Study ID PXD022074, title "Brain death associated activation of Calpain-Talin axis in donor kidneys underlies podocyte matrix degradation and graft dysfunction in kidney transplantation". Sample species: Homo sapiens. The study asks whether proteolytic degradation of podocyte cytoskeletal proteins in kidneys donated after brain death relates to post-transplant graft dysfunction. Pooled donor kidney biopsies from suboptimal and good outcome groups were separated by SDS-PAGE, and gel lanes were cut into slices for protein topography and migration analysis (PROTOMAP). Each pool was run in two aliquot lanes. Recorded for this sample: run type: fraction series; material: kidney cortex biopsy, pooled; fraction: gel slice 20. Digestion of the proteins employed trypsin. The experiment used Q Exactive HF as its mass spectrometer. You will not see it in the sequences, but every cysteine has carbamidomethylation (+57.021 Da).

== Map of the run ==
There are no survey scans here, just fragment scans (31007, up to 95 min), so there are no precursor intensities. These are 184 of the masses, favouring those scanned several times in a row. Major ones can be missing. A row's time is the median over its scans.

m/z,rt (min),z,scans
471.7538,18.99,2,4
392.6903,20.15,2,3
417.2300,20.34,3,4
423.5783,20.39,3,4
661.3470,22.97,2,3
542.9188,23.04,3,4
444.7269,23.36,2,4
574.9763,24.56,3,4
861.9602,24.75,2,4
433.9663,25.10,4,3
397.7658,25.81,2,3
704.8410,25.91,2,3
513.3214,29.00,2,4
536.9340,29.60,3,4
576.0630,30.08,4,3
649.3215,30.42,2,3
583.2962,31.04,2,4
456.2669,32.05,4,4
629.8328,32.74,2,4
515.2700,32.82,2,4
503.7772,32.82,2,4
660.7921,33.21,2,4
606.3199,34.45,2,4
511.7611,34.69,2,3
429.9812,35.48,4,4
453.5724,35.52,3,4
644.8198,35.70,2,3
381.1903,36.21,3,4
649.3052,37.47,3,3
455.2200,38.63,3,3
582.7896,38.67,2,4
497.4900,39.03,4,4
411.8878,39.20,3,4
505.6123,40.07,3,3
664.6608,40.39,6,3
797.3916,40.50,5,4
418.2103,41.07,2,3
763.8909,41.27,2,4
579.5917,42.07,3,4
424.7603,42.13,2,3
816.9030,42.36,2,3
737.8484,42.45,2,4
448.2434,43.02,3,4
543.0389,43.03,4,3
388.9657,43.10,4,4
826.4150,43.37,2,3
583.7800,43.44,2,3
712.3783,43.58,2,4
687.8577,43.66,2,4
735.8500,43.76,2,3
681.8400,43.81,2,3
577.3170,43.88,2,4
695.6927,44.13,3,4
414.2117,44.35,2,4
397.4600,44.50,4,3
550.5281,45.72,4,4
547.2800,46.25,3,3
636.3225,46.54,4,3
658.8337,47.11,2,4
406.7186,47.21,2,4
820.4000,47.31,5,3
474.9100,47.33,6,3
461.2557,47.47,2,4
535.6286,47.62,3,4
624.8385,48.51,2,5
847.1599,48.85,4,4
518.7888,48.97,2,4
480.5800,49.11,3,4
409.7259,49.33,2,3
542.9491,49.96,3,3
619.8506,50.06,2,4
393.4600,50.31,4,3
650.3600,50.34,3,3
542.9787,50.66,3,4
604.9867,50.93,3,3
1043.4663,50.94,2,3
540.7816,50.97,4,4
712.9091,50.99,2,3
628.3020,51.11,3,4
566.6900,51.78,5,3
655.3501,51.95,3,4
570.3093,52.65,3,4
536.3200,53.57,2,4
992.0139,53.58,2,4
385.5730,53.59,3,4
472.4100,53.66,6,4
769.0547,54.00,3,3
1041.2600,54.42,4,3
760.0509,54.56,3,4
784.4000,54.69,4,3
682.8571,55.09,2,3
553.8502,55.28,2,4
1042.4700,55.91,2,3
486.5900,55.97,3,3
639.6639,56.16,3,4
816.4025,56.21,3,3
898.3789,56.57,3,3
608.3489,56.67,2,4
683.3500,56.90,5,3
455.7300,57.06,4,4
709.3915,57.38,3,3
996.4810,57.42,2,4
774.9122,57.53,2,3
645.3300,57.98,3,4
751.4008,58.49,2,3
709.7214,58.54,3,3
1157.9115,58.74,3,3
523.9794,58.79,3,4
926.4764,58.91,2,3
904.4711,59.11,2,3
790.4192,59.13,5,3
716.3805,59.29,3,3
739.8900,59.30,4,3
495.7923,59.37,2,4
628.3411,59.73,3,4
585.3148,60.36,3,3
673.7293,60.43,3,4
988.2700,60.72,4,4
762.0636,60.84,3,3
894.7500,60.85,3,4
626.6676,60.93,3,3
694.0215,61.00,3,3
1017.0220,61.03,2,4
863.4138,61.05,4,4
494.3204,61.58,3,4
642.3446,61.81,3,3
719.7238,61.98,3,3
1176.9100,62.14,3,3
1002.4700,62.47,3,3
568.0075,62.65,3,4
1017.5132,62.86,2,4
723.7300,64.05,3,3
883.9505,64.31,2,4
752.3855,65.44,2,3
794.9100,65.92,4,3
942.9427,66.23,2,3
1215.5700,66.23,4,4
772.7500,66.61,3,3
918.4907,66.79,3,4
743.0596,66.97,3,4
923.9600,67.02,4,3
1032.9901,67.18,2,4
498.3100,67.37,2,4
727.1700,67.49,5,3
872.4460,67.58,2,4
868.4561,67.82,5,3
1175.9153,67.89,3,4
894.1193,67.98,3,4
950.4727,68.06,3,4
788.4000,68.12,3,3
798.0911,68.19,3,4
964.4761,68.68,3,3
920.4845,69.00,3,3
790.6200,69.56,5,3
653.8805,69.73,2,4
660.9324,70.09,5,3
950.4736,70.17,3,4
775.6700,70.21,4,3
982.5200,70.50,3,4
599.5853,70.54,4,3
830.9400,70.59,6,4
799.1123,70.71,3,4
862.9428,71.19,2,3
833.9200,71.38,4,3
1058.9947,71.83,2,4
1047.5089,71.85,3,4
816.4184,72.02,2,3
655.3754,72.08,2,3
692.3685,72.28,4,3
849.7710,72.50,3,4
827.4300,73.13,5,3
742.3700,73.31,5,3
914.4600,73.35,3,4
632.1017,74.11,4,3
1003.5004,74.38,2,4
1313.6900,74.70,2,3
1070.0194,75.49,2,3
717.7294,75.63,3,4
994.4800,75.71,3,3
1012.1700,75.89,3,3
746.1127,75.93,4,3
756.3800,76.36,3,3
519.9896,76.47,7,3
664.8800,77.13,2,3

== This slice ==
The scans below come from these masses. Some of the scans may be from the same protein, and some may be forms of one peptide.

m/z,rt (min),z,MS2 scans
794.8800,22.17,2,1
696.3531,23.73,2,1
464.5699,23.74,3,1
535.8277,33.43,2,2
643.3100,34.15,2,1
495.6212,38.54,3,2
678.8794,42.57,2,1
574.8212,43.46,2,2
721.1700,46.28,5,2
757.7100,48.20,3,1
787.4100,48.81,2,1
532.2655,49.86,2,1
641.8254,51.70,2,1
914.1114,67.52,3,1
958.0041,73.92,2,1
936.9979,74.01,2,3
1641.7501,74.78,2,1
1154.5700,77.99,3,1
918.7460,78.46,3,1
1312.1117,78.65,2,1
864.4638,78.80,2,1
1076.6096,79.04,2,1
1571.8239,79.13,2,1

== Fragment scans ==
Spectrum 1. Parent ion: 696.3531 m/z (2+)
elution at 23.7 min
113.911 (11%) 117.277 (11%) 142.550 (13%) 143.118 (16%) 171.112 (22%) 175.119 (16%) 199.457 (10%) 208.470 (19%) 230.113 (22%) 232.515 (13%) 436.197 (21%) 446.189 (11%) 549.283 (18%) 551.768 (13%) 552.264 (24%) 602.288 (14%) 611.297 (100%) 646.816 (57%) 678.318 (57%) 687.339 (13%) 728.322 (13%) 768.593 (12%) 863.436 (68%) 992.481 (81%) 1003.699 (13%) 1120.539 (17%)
Matched peaks: 611.297 (y10(2+)) | 992.481 (y8) | 863.436 (y7) | 646.816 (y11(2+)) | 678.318 (y5) | 552.264 (y9-17(2+)) | 171.112 (b2) | 230.113 (internal-TQ) | 436.197 (y3) | 549.283 (y4) | 1120.539 (y9) | 175.119 (y1) | 143.118 (a2) | 602.288 (y10-18(2+)) | 551.768 (y9-18(2+)) | 687.339 (prec-18(2+))
Best match: VATQEGKEITCR
Conf.: almost certain, 99%

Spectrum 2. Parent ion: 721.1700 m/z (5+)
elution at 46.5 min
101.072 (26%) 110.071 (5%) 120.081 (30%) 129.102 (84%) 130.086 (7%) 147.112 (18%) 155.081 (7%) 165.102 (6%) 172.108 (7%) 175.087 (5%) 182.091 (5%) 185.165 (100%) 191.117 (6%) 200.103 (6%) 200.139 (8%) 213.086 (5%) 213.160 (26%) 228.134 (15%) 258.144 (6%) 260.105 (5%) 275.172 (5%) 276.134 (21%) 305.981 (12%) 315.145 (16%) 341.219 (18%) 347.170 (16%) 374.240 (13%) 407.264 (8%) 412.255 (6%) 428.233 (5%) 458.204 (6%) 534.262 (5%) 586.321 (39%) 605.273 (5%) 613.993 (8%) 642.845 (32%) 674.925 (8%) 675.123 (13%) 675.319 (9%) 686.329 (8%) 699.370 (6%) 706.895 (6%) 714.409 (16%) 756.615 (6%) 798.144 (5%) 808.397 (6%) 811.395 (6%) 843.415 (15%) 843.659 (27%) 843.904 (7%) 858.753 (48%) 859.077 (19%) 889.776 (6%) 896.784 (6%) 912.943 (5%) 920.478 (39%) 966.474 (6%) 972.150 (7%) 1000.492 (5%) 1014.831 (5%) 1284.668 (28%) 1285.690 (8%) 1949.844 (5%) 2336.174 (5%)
Matched peaks: 129.102 (y1-18) | 642.845 (y11(2+)) | 1284.668 (y11) | 147.112 (y1) | 714.409 (y6) | 130.086 (y1-17) | 706.895 (y12(2+))
Best match: GDEIALDASISGSPYPTITWIKDENVIVPEEIK with an M+2 precursor
Conf.: about even, 60%

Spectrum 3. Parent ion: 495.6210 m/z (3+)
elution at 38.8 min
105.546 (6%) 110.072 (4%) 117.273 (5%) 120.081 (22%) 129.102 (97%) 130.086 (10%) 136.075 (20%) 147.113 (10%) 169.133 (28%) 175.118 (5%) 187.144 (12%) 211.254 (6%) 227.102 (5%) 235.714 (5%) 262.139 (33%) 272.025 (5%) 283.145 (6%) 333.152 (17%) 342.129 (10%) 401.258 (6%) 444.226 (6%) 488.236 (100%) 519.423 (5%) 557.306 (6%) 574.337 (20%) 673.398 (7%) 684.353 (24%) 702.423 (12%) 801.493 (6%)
Matched peaks: 488.236 (y4) | 129.102 (y1-18) | 262.139 (y2) | 684.353 (y6) | 120.081 (imm. F) | 574.337 (b5) | 333.152 (internal-FNA) | 702.423 (b6) | 130.086 (y1-17) | 342.129 (internal-PED) | 147.113 (y1) | 444.226 (b4-17) | 557.306 (b5-17) | 401.258 (b7(2+)) | 801.493 (b7) | 227.102 (internal-PE)
Best match: KFNALKVPVPEDK
Conf.: almost certain, 99%

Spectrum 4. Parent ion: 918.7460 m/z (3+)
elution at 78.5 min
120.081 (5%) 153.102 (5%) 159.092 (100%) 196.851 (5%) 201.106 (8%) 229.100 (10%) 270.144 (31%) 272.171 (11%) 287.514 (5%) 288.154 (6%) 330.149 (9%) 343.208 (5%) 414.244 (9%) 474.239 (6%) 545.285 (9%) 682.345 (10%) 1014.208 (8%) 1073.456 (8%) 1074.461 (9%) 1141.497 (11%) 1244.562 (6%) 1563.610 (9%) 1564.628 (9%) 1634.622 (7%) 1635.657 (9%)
Matched peaks: 159.092 (imm. W) | 270.144 (b3-18) | 272.171 (y2) | 682.345 (y6) | 229.100 (internal-PM) | 330.149 (internal-PMT) | 1074.461 (y9 13C) | 545.285 (y5) | 414.244 (y4) | 201.106 (internal-PM-28) | 1073.456 (y9) | 288.154 (b3) | 343.208 (y3) | 120.081 (imm. F)
Best match: SSLWPMTFGLACCAVEMMHMAAPR
Conf.: highly likely, 90%

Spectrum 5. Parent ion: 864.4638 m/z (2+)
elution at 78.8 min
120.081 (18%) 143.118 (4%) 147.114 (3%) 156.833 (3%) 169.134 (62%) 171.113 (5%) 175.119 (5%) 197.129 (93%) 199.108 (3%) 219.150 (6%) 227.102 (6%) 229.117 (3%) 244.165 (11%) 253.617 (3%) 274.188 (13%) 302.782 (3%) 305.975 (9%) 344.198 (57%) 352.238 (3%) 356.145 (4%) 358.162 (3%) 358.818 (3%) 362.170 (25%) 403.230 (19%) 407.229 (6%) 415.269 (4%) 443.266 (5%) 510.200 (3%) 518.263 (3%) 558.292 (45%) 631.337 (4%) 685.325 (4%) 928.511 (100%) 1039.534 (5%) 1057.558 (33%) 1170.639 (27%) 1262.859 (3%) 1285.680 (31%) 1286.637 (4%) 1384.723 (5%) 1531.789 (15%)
Matched peaks: 928.511 (y8) | 197.129 (b2) | 169.134 (a2) | 344.198 (b3) | 558.292 (b5) | 1057.558 (y9) | 1170.639 (y10) | 362.170 (internal-FVD) | 403.230 (y3) | 120.081 (imm. F) | 1531.789 (y13) | 274.188 (y2) | 407.229 (y7-18(2+)) | 227.102 (internal-EP) | 171.113 (internal-PT-28) | 1039.534 (y9-18) | 175.119 (y1) | 1384.723 (y12) | 443.266 (b4) | 631.337 (y5) | 415.269 (a4) | 199.108 (internal-PT) | 518.263 (y4) | 358.162 (internal-DLE) | 229.117 (internal-DL)
Best match: [+26.0157]-AVFVDLEPTVIDEVR
Conf.: highly likely, 90%

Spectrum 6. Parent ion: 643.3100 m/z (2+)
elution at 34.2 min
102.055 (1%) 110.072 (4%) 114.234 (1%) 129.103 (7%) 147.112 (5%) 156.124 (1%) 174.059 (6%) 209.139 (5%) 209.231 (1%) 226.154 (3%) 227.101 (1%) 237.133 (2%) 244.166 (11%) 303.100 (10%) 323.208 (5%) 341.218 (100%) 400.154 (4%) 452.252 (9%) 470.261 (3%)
Matched peaks: 341.218 (y3) | 244.166 (y2) | 452.252 (y4-18) | 129.103 (y1-18) | 323.208 (y3-18) | 147.112 (y1) | 470.261 (y4) | 226.154 (y2-18) | 227.101 (internal-EP) | 102.055 (imm. E)
Best match: TSPSAPSGMEPPK
Conf.: highly likely, 90%

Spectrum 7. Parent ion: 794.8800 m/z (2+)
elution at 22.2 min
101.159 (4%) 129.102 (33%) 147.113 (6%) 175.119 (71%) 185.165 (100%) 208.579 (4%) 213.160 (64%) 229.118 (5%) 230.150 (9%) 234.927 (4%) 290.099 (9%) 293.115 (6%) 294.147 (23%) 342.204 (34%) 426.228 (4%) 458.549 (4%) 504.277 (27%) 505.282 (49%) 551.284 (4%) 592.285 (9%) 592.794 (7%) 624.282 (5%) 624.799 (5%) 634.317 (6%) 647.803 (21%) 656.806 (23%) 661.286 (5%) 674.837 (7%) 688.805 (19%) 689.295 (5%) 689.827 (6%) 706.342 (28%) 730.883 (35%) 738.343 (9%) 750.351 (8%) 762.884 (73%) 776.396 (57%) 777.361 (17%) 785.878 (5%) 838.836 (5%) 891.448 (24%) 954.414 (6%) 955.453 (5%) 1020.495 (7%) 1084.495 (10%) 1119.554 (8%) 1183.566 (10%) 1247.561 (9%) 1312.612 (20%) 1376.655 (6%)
Matched peaks: 185.165 (a2) | 762.884 (prec-64(2+)) | 213.160 (b2) | 342.204 (b3) | 129.102 (y1-18) | 706.342 (y11-64(2+)) | 891.448 (b7) | 294.147 (y2) | 656.806 (y10-64(2+)) | 1312.612 (y10-64) | 688.805 (y10(2+)) | 1084.495 (y8) | 1183.566 (y9-64) | 1247.561 (y9) | 738.343 (y11(2+)) | 230.150 (y2-64) | 592.285 (y9-64(2+)) | 1020.495 (y8-64) | 634.317 (y5-64) | 147.113 (y1) | 785.878 (prec-18(2+)) | 955.453 (y7) | 624.282 (y9(2+)) | 551.284 (y4)
Best match: IVEYEKEM[+15.9949]EKM[+15.9949]K
Conf.: highly likely, 90%

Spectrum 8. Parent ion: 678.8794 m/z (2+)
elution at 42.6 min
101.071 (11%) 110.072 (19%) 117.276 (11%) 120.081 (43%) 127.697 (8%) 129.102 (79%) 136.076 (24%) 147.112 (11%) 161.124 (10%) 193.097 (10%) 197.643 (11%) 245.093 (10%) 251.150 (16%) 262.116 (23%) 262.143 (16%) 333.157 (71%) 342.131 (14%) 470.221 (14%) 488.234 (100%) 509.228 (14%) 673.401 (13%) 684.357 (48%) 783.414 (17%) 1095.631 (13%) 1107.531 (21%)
Relative to scan 3, the neutral mass is about 128.10 Da lighter. Shared peaks include scan 3's y1, y2, y4 and y6. Shifted by that mass: scan 3's b7 to 673.401 (b6 here).
Matched peaks: 488.234 (y4) | 129.102 (y1-18) | 333.157 (b3) | 684.357 (y6) | 120.081 (imm. F) | 262.116 (b2) | 783.414 (y7) | 262.143 (y2) | 470.221 (y4-18) | 342.131 (internal-PED) | 673.401 (b6) | 1095.631 (b10) | 147.112 (y1) | 245.093 (b2-17)
Best match: FNALKVPVPEDK
Conf.: almost certain, 99%

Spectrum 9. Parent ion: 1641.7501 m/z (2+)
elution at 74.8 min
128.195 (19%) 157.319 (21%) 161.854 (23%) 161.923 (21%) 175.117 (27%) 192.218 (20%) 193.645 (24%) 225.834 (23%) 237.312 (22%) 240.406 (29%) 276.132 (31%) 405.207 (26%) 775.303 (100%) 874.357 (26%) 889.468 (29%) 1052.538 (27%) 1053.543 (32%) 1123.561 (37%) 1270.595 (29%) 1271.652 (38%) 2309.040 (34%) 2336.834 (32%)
Matched peaks: 775.303 (b7) | 1123.561 (y10) | 1053.543 (y9 13C) | 889.468 (y8) | 1052.538 (y9) | 175.117 (y1) | 405.207 (y3) | 874.357 (b8)
Best match: [+42.0106]-ANSGCKDVTGPDEESFLYFAYGSNLLTER
Conf.: highly likely, 90%

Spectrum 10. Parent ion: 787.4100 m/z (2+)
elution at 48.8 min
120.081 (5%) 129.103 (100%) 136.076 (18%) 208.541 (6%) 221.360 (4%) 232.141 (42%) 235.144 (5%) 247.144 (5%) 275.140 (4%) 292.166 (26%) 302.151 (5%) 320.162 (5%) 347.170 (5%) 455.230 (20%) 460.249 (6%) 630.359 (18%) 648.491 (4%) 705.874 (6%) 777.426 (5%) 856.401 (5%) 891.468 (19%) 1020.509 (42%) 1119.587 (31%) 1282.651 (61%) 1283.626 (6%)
Matched peaks: 1282.651 (y11) | 232.141 (y2) | 1020.509 (y9) | 1119.587 (y10) | 292.166 (b2) | 455.230 (b3) | 891.468 (y8) | 136.076 (imm. Y) | 630.359 (y6) | 460.249 (y4) | 705.874 (y12(2+)) | 347.170 (y3) | 120.081 (imm. F) | 777.426 (y7) | 275.140 (b2-17)
Best match: YKYVENFGLIDGR
Conf.: highly likely, 90%

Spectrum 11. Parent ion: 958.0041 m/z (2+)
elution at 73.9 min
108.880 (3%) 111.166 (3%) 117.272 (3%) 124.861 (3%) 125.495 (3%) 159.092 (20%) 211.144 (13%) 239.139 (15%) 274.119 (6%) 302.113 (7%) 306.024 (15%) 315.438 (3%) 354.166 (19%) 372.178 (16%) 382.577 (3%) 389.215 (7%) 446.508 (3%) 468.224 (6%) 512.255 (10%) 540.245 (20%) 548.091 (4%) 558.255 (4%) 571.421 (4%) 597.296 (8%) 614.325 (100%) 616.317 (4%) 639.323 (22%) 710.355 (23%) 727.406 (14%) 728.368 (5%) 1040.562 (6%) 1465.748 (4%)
Matched peaks: 614.325 (y5) | 710.355 (b6-18) | 639.323 (b5-18) | 159.092 (imm. W) | 540.245 (b4-18) | 354.166 (b3-18) | 372.178 (b3) | 239.139 (b2-18) | 727.406 (y6) | 211.144 (internal-IP) | 597.296 (y5-17) | 302.113 (internal-DW) | 389.215 (y3) | 1040.562 (y9) | 274.119 (internal-DW-28) | 728.368 (b6) | 558.255 (b4)
Best match: [+42.0106]-TIDWVAFAEIIPQNQK
Conf.: about even, 40%

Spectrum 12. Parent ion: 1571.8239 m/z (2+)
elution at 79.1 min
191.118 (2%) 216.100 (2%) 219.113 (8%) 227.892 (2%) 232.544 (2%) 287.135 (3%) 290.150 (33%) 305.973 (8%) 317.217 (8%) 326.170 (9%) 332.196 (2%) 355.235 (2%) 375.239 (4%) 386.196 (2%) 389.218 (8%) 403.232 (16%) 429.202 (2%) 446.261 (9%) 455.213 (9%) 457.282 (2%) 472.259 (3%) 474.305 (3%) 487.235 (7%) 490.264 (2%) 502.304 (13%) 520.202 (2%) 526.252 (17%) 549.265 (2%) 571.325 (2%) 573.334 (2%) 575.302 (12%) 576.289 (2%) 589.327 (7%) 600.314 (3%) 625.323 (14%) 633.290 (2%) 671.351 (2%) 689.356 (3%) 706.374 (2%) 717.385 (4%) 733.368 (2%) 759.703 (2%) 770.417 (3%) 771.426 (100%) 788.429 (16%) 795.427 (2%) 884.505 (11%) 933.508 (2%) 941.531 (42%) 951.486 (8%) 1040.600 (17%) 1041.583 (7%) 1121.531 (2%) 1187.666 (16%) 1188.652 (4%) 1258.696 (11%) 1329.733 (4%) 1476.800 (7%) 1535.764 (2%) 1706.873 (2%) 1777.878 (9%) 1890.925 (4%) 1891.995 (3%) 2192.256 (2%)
Matched peaks: 771.426 (y7) | 941.531 (y9) | 290.150 (b3) | 1040.600 (y10) | 526.252 (internal-PVEEA) | 403.232 (b4) | 788.429 (b8) | 1187.666 (y11) | 502.304 (b5) | 575.302 (y5) | 884.505 (y8) | 1258.696 (y12) | 1777.878 (y17) | 446.261 (y4) | 455.213 (internal-PVEE) | 326.170 (internal-PVE) | 219.113 (b2) | 317.217 (y3) | 389.218 (internal-AAFV) | 951.486 (b9) | 1476.800 (y14) | 589.327 (b6) | 375.239 (a4) | 1329.733 (y13) | 717.385 (b7) | 770.417 (b8-18) | 287.135 (internal-SQA) | 474.305 (a5) | 1706.873 (y16) | 332.196 (internal-FAL) | 191.118 (a2) | 571.325 (b6-18)
Best match: AFALVSQAYTSIIADDFAAFVGLPVEEAVK
Conf.: almost certain, 99%

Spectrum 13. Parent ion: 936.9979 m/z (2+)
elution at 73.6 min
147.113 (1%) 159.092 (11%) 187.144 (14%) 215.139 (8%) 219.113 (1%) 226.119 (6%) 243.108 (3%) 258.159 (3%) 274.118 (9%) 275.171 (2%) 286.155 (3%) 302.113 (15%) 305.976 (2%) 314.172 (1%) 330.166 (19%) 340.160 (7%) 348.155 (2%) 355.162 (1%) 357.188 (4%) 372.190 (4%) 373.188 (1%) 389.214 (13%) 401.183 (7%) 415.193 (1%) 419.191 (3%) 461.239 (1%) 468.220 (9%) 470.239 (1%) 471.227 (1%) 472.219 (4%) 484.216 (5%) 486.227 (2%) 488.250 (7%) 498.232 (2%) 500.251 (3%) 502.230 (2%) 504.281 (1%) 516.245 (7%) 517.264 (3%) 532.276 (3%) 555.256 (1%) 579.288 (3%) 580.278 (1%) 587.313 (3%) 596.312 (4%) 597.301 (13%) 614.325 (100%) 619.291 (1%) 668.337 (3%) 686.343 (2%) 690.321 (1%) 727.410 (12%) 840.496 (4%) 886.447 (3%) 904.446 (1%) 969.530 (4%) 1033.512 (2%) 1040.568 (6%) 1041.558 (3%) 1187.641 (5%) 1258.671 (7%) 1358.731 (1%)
Matched peaks: 614.325 (y5) | 330.166 (b3) | 302.113 (internal-DW) | 187.144 (a2) | 389.214 (y3) | 597.301 (b5-18) | 727.410 (y6) | 159.092 (imm. W) | 468.220 (internal-PQNQ) | 274.118 (internal-DW-28) | 215.139 (b2) | 340.160 (internal-PQN) | 401.183 (internal-DWV) | 1258.671 (y11) | 488.250 (a4) | 516.245 (b4) | 1040.568 (y9) | 226.119 (internal-PQ) | 1187.641 (y10) | 969.530 (y8) | 472.219 (internal-DWVA) | 840.496 (y7) | 372.190 (y3-17) | 668.337 (b6-18) | 258.159 (internal-WV-28) | 286.155 (internal-WV) | 243.108 (internal-QN) | 886.447 (b8-18) | 500.251 (y4-17) | 419.191 (internal-AFAE) | 686.343 (b6) | 498.232 (b4-18) | 348.155 (internal-FAE) | 275.171 (y2) | 461.239 (internal-FAEI) | 219.113 (internal-AF) | 904.446 (b8) | 314.172 (internal-AEI) | 147.113 (y1)
Best match: TIDWVAFAEIIPQNQK
Conf.: almost certain, 99%

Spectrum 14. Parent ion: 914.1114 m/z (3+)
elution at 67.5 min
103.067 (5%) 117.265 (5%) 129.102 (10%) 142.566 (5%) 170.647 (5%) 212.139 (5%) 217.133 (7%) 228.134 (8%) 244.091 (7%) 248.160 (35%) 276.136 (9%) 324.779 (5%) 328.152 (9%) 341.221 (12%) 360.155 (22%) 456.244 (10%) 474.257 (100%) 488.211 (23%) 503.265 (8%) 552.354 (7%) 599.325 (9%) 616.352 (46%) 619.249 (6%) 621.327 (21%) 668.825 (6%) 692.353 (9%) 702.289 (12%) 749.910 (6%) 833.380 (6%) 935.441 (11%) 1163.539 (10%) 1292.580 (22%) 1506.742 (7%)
Matched peaks: 474.257 (y4) | 616.352 (b5) | 248.160 (y2) | 488.211 (internal-PFDQ) | 360.155 (internal-PFD) | 1292.580 (y11) | 621.327 (y5) | 341.221 (internal-NLI) | 935.441 (y8) | 1163.539 (y10) | 129.102 (y1-18) | 456.244 (y4-18) | 276.136 (b2) | 599.325 (b5-17) | 692.353 (y6) | 328.152 (internal-PET) | 228.134 (internal-NL) | 503.265 (b4) | 244.091 (internal-DQ) | 1506.742 (y13) | 619.249 (internal-PFDQM) | 212.139 (b2-64)
Best match: M[+15.9949]KNLIPFDQMTIEDLNEAFPETK
Conf.: almost certain, 99%

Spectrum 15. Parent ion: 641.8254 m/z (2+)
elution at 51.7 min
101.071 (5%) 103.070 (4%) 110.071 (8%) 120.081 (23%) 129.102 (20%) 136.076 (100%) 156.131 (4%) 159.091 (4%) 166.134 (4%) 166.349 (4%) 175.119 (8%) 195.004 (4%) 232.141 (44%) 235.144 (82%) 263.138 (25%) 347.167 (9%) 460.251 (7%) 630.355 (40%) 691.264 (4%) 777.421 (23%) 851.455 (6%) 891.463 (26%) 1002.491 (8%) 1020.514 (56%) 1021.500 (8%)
Compared with scan 10, the neutral mass is about 291.17 Da lighter. Shared peaks include scan 10's y2, y3, y4, y6, y7, y8 and y9.
Matched peaks: 136.076 (imm. Y) | 235.144 (a2) | 1020.514 (y9) | 232.141 (y2) | 630.355 (y6) | 891.463 (y8) | 263.138 (b2) | 120.081 (imm. F) | 777.421 (y7) | 347.167 (y3) | 175.119 (y1) | 1002.491 (y9-18) | 460.251 (y4)
Best match: YVENFGLIDGR
Conf.: almost certain, 99%

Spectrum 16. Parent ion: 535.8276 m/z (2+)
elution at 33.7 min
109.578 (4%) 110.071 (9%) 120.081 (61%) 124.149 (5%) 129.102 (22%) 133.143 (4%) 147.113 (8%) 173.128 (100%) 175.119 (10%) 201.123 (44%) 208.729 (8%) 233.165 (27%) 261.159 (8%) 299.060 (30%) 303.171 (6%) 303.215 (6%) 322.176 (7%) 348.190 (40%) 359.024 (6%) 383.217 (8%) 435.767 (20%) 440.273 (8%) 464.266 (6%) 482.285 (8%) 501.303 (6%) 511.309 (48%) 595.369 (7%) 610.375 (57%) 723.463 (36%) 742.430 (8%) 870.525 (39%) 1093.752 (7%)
Matched peaks: 173.128 (a2) | 120.081 (imm. F) | 610.375 (y5) | 511.309 (y4) | 201.123 (b2) | 348.190 (b3) | 870.525 (y7) | 723.463 (y6) | 233.165 (internal-IF-28) | 129.102 (y1-18) | 435.767 (y7(2+)) | 110.071 (imm. H) | 261.159 (internal-IF) | 147.113 (y1) | 440.273 (y3) | 303.215 (y2)
Best match: SIFLVAHRK
Conf.: almost certain, 99%

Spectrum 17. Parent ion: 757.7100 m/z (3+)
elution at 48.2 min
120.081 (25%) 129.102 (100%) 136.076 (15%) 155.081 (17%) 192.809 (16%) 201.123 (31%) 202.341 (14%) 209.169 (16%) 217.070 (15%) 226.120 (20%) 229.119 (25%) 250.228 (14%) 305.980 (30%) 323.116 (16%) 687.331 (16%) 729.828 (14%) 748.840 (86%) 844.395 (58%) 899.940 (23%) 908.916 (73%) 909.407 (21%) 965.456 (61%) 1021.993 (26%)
Matched peaks: 908.916 (y15(2+)) | 965.456 (y16(2+)) | 844.395 (y14(2+)) | 201.123 (a2) | 1021.993 (y17(2+)) | 120.081 (imm. F) | 229.119 (b2) | 226.120 (y3(2+)) | 687.331 (y11(2+))
Best match: EVLLEAQDMAVRDHNVEFR
Conf.: highly likely, 90%

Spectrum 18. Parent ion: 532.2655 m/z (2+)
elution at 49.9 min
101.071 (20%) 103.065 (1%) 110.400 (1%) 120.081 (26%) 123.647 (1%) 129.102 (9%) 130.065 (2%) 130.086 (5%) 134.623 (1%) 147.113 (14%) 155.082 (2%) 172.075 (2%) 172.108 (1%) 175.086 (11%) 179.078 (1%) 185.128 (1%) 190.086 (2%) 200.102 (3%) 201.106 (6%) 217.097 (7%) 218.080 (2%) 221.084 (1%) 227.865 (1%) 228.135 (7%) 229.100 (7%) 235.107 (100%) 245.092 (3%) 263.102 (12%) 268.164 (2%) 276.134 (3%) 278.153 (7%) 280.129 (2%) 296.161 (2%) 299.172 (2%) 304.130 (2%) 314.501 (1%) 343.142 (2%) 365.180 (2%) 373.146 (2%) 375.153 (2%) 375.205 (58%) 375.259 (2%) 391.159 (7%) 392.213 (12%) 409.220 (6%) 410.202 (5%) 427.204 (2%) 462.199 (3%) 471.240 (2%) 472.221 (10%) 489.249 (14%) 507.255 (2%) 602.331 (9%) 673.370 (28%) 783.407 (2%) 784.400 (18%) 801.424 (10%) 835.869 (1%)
Matched peaks: 235.107 (a2) | 375.205 (y3) | 673.370 (y6) | 120.081 (imm. F) | 101.071 (imm. Q) | 784.400 (y7-17) | 147.113 (y1) | 489.249 (y4) | 263.102 (b2) | 472.221 (y4-17) | 801.424 (y7) | 602.331 (y5) | 129.102 (y1-18) | 228.135 (internal-LN) | 278.153 (y2) | 391.159 (b3) | 229.100 (internal-PM) | 201.106 (internal-PM-28) | 130.086 (y1-17) | 245.092 (b2-18) | 276.134 (internal-FQ) | 200.102 (internal-QA) | 462.199 (b4) | 373.146 (b3-18) | 299.172 (internal-ALN) | 471.240 (y4-18) | 343.142 (internal-NPM) | 172.108 (internal-QA-28) | 185.128 (internal-AL)
Best match: DFQALNPMK
Conf.: almost certain, 99%

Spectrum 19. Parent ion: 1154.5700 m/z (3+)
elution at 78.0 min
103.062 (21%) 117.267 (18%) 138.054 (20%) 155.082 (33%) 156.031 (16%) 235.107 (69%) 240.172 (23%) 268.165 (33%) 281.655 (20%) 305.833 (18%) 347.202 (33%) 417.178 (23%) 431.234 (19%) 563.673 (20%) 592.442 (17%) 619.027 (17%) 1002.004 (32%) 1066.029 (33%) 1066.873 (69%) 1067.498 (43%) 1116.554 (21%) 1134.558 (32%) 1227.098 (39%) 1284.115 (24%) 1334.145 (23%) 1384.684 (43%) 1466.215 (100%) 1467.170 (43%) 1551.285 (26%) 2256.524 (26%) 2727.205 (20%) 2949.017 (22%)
Matched peaks: 1466.215 (y25(2+)) | 235.107 (a2) | 1066.873 (y28(3+)) | 1384.684 (y24(2+)) | 1227.098 (y21(2+)) | 347.202 (y3) | 1066.029 (y18(2+)) | 268.165 (internal-PGI) | 155.082 (internal-PG) | 1134.558 (y19(2+)) | 1002.004 (y17(2+)) | 1551.285 (y27(2+)) | 1334.145 (y23(2+)) | 417.178 (b4)
Best match: DFPGIYTTINAHQWSETVQPIMEALRDATR with an M+1 precursor
Conf.: highly likely, 90%

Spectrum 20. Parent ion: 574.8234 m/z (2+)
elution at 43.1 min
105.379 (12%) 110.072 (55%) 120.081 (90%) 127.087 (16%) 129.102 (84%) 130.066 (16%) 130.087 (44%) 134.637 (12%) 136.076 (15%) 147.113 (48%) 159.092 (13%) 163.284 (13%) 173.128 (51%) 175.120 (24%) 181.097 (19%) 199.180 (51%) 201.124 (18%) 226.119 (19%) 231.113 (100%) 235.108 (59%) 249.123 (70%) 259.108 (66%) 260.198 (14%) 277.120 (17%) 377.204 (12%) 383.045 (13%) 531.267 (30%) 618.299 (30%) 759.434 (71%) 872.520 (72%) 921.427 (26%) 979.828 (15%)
Matched peaks: no assignments
Best match: unassigned

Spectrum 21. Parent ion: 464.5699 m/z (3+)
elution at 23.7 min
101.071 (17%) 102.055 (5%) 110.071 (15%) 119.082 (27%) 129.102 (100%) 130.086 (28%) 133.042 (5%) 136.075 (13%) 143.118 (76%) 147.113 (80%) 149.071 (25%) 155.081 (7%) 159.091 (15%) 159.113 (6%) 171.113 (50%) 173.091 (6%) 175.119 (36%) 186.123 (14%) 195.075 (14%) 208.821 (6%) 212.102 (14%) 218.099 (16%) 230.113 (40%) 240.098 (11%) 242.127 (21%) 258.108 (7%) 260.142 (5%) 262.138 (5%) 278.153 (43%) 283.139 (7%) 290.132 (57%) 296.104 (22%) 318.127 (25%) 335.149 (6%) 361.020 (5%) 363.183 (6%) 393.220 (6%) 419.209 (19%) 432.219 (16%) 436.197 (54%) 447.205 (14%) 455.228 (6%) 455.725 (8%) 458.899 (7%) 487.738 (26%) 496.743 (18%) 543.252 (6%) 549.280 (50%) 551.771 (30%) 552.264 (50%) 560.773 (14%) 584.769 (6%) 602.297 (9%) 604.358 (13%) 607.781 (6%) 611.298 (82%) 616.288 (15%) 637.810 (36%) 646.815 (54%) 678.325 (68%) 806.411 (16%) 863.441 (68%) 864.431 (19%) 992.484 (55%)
Same neutral mass as scan 1, at another charge and at about the same time. The peaks in common include scan 1's y1, y3, y4, y5, y7, y8, y10(2+) and y11(2+).
Matched peaks: 611.298 (y10(2+)) | 143.118 (a2) | 863.441 (y7) | 678.325 (y5) | 992.484 (y8) | 436.197 (y3) | 646.815 (y11(2+)) | 549.280 (y4) | 171.113 (b2) | 552.264 (y9-17(2+)) | 230.113 (internal-TQ) | 637.810 (y11-18(2+)) | 175.119 (y1) | 551.771 (y9-18(2+)) | 487.738 (y8-18(2+)) | 496.743 (y8(2+)) | 101.071 (imm. Q) | 432.219 (y7(2+)) | 806.411 (y6) | 212.102 (internal-TQ-18) | 186.123 (internal-GK) | 560.773 (y9(2+)) | 240.098 (internal-QE-18) | 602.297 (y10-18(2+)) | 155.081 (internal-AT-18) | 258.108 (internal-QE) | 458.899 (prec-17(3+)) | 335.149 (y2) | 173.091 (internal-AT) | 133.042 (imm. C(cam)) | 102.055 (imm. E)
Best match: VATQEGKEITCR
Conf.: almost certain, 99%

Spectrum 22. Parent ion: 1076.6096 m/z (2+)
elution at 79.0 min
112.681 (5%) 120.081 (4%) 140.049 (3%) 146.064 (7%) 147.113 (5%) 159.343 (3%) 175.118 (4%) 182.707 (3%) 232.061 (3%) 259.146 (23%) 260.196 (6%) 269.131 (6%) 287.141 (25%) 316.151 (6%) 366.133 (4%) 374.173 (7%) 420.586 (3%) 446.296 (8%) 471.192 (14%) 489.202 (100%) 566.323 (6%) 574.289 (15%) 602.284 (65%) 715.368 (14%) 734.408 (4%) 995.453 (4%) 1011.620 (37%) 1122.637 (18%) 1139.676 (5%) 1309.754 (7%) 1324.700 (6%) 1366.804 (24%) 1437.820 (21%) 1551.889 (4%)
Matched peaks: 489.202 (b4) | 602.284 (b5) | 1011.620 (y9) | 287.141 (b2) | 1366.804 (y13) | 259.146 (a2) | 574.289 (a5) | 471.192 (b4-18) | 715.368 (b6) | 446.296 (y4) | 146.064 (a1) | 374.173 (b3) | 269.131 (b2-18) | 316.151 (internal-ISD) | 260.196 (y2) | 147.113 (y1) | 1139.676 (y10)
Best match: [+26.0157]-M[+15.9949]ISDLIAGGIQPLQNLSVLK
Conf.: highly likely, 90%

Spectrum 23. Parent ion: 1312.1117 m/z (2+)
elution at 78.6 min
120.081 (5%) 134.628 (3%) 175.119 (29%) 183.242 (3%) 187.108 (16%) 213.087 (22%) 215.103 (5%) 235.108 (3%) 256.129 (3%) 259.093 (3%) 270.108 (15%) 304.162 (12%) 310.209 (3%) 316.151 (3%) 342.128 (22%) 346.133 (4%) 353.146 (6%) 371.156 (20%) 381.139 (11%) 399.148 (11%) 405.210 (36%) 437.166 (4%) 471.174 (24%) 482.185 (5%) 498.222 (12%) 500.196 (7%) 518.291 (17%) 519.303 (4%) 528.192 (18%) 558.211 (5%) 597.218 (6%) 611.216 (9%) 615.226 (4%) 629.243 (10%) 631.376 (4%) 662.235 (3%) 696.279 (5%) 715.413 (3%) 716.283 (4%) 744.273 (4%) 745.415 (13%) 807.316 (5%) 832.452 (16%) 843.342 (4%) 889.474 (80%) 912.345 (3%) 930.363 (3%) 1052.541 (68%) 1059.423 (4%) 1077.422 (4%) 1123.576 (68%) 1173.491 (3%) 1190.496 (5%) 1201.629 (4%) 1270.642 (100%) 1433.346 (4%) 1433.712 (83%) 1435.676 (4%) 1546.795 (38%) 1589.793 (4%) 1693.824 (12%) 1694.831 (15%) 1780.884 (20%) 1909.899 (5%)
Against scan 9, the neutral mass is about 659.28 Da lighter. Shared peaks include that scan's y1, y3, y8, y9 and y10.
Matched peaks: 1270.642 (y11) | 1433.712 (y12) | 889.474 (y8) | 1123.576 (y10) | 1052.541 (y9) | 1546.795 (y13) | 405.210 (y3) | 175.119 (y1) | 471.174 (internal-PDEE) | 213.087 (internal-PD) | 342.128 (internal-PDE) | 1780.884 (y15) | 371.156 (internal-TGPD) | 518.291 (y4) | 187.108 (a2) | 832.452 (y7) | 270.108 (internal-GPD) | 745.415 (y6) | 304.162 (y2) | 399.148 (internal-GPDE) | 120.081 (imm. F) | 1909.899 (y16) | 696.279 (b7-18) | 215.103 (b2) | 1059.423 (b10-18) | 1077.422 (b10) | 843.342 (b8) | 631.376 (y5) | 259.093 (internal-EE) | 256.129 (internal-TGP) | 316.151 (b3) | 235.108 (internal-SF) | 912.345 (b9-18) | 930.363 (b9)
Best match: DVTGPDEESFLYFAYGSNLLTER
Conf.: almost certain, 99%

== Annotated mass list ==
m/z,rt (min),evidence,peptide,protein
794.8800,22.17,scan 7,IVEYEKEM[+15.9949]EKM[+15.9949]K,ATP5PD
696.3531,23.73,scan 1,VATQEGKEITCR,GGCT
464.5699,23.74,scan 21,VATQEGKEITCR,GGCT
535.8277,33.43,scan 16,SIFLVAHRK,SPCS2
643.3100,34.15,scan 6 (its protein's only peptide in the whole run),TSPSAPSGMEPPK,USH2A (rests on one peptide)
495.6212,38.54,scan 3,KFNALKVPVPEDK,ATP5PD
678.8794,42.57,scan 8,FNALKVPVPEDK,ATP5PD
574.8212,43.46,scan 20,unlabelled,-
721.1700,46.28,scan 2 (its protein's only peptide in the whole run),GDEIALDASISGSPYPTITWIKDENVIVPEEIK with an M+2 precursor (uncertain),"TTN, if the peptide is right (rests on one peptide)"
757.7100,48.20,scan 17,EVLLEAQDMAVRDHNVEFR,MRPL22
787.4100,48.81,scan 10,YKYVENFGLIDGR,SPCS2
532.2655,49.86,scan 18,DFQALNPMK,GSTZ1
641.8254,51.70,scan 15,YVENFGLIDGR,SPCS2
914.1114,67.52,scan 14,M[+15.9949]KNLIPFDQMTIEDLNEAFPETK,ATP5PD
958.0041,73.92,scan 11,[+42.0106]-TIDWVAFAEIIPQNQK (only a guess),"ATP5PD, if the peptide is right"
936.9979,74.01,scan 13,TIDWVAFAEIIPQNQK,ATP5PD
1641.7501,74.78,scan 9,[+42.0106]-ANSGCKDVTGPDEESFLYFAYGSNLLTER,GGCT
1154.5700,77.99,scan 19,DFPGIYTTINAHQWSETVQPIMEALRDATR with an M+1 precursor,COPS8
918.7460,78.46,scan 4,SSLWPMTFGLACCAVEMMHMAAPR,NDUFS7
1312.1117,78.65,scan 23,DVTGPDEESFLYFAYGSNLLTER,GGCT
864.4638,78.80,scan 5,[+26.0157]-AVFVDLEPTVIDEVR,TUBA1B (or a close relative)
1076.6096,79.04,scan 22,[+26.0157]-M[+15.9949]ISDLIAGGIQPLQNLSVLK,GSTZ1
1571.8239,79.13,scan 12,AFALVSQAYTSIIADDFAAFVGLPVEEAVK,COPS8

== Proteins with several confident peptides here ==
- Scans 1, 9, 21 and 23: 3 peptides of Gamma-glutamylcyclotransferase (GGCT, O75223). These scans cover residues 2-30 and 112-123 of its 188 residues.
- Scans 3, 7, 8, 13 and 14: 5 peptides of ATP synthase peripheral stalk subunit d, mitochondrial (ATP5PD, O75947). These scans cover residues 10-25, 73-85 and 112-144 of its 161 residues. Scan 11 may belong here too.
- Scans 10, 15 and 16: 3 peptides of Signal peptidase complex subunit 2 (SPCS2, Q15005). These scans cover residues 72-84 and 138-146 of its 226 residues.
- Scans 12 and 19: 2 peptides of COP9 signalosome complex subunit 8 (COPS8, Q99627). These scans cover residues 85-114 and 117-146 of its 209 residues.
- Scans 18 and 22: 2 peptides of Maleylacetoacetate isomerase (GSTZ1, O43708). These scans cover residues 49-57 and 101-120 of its 216 residues.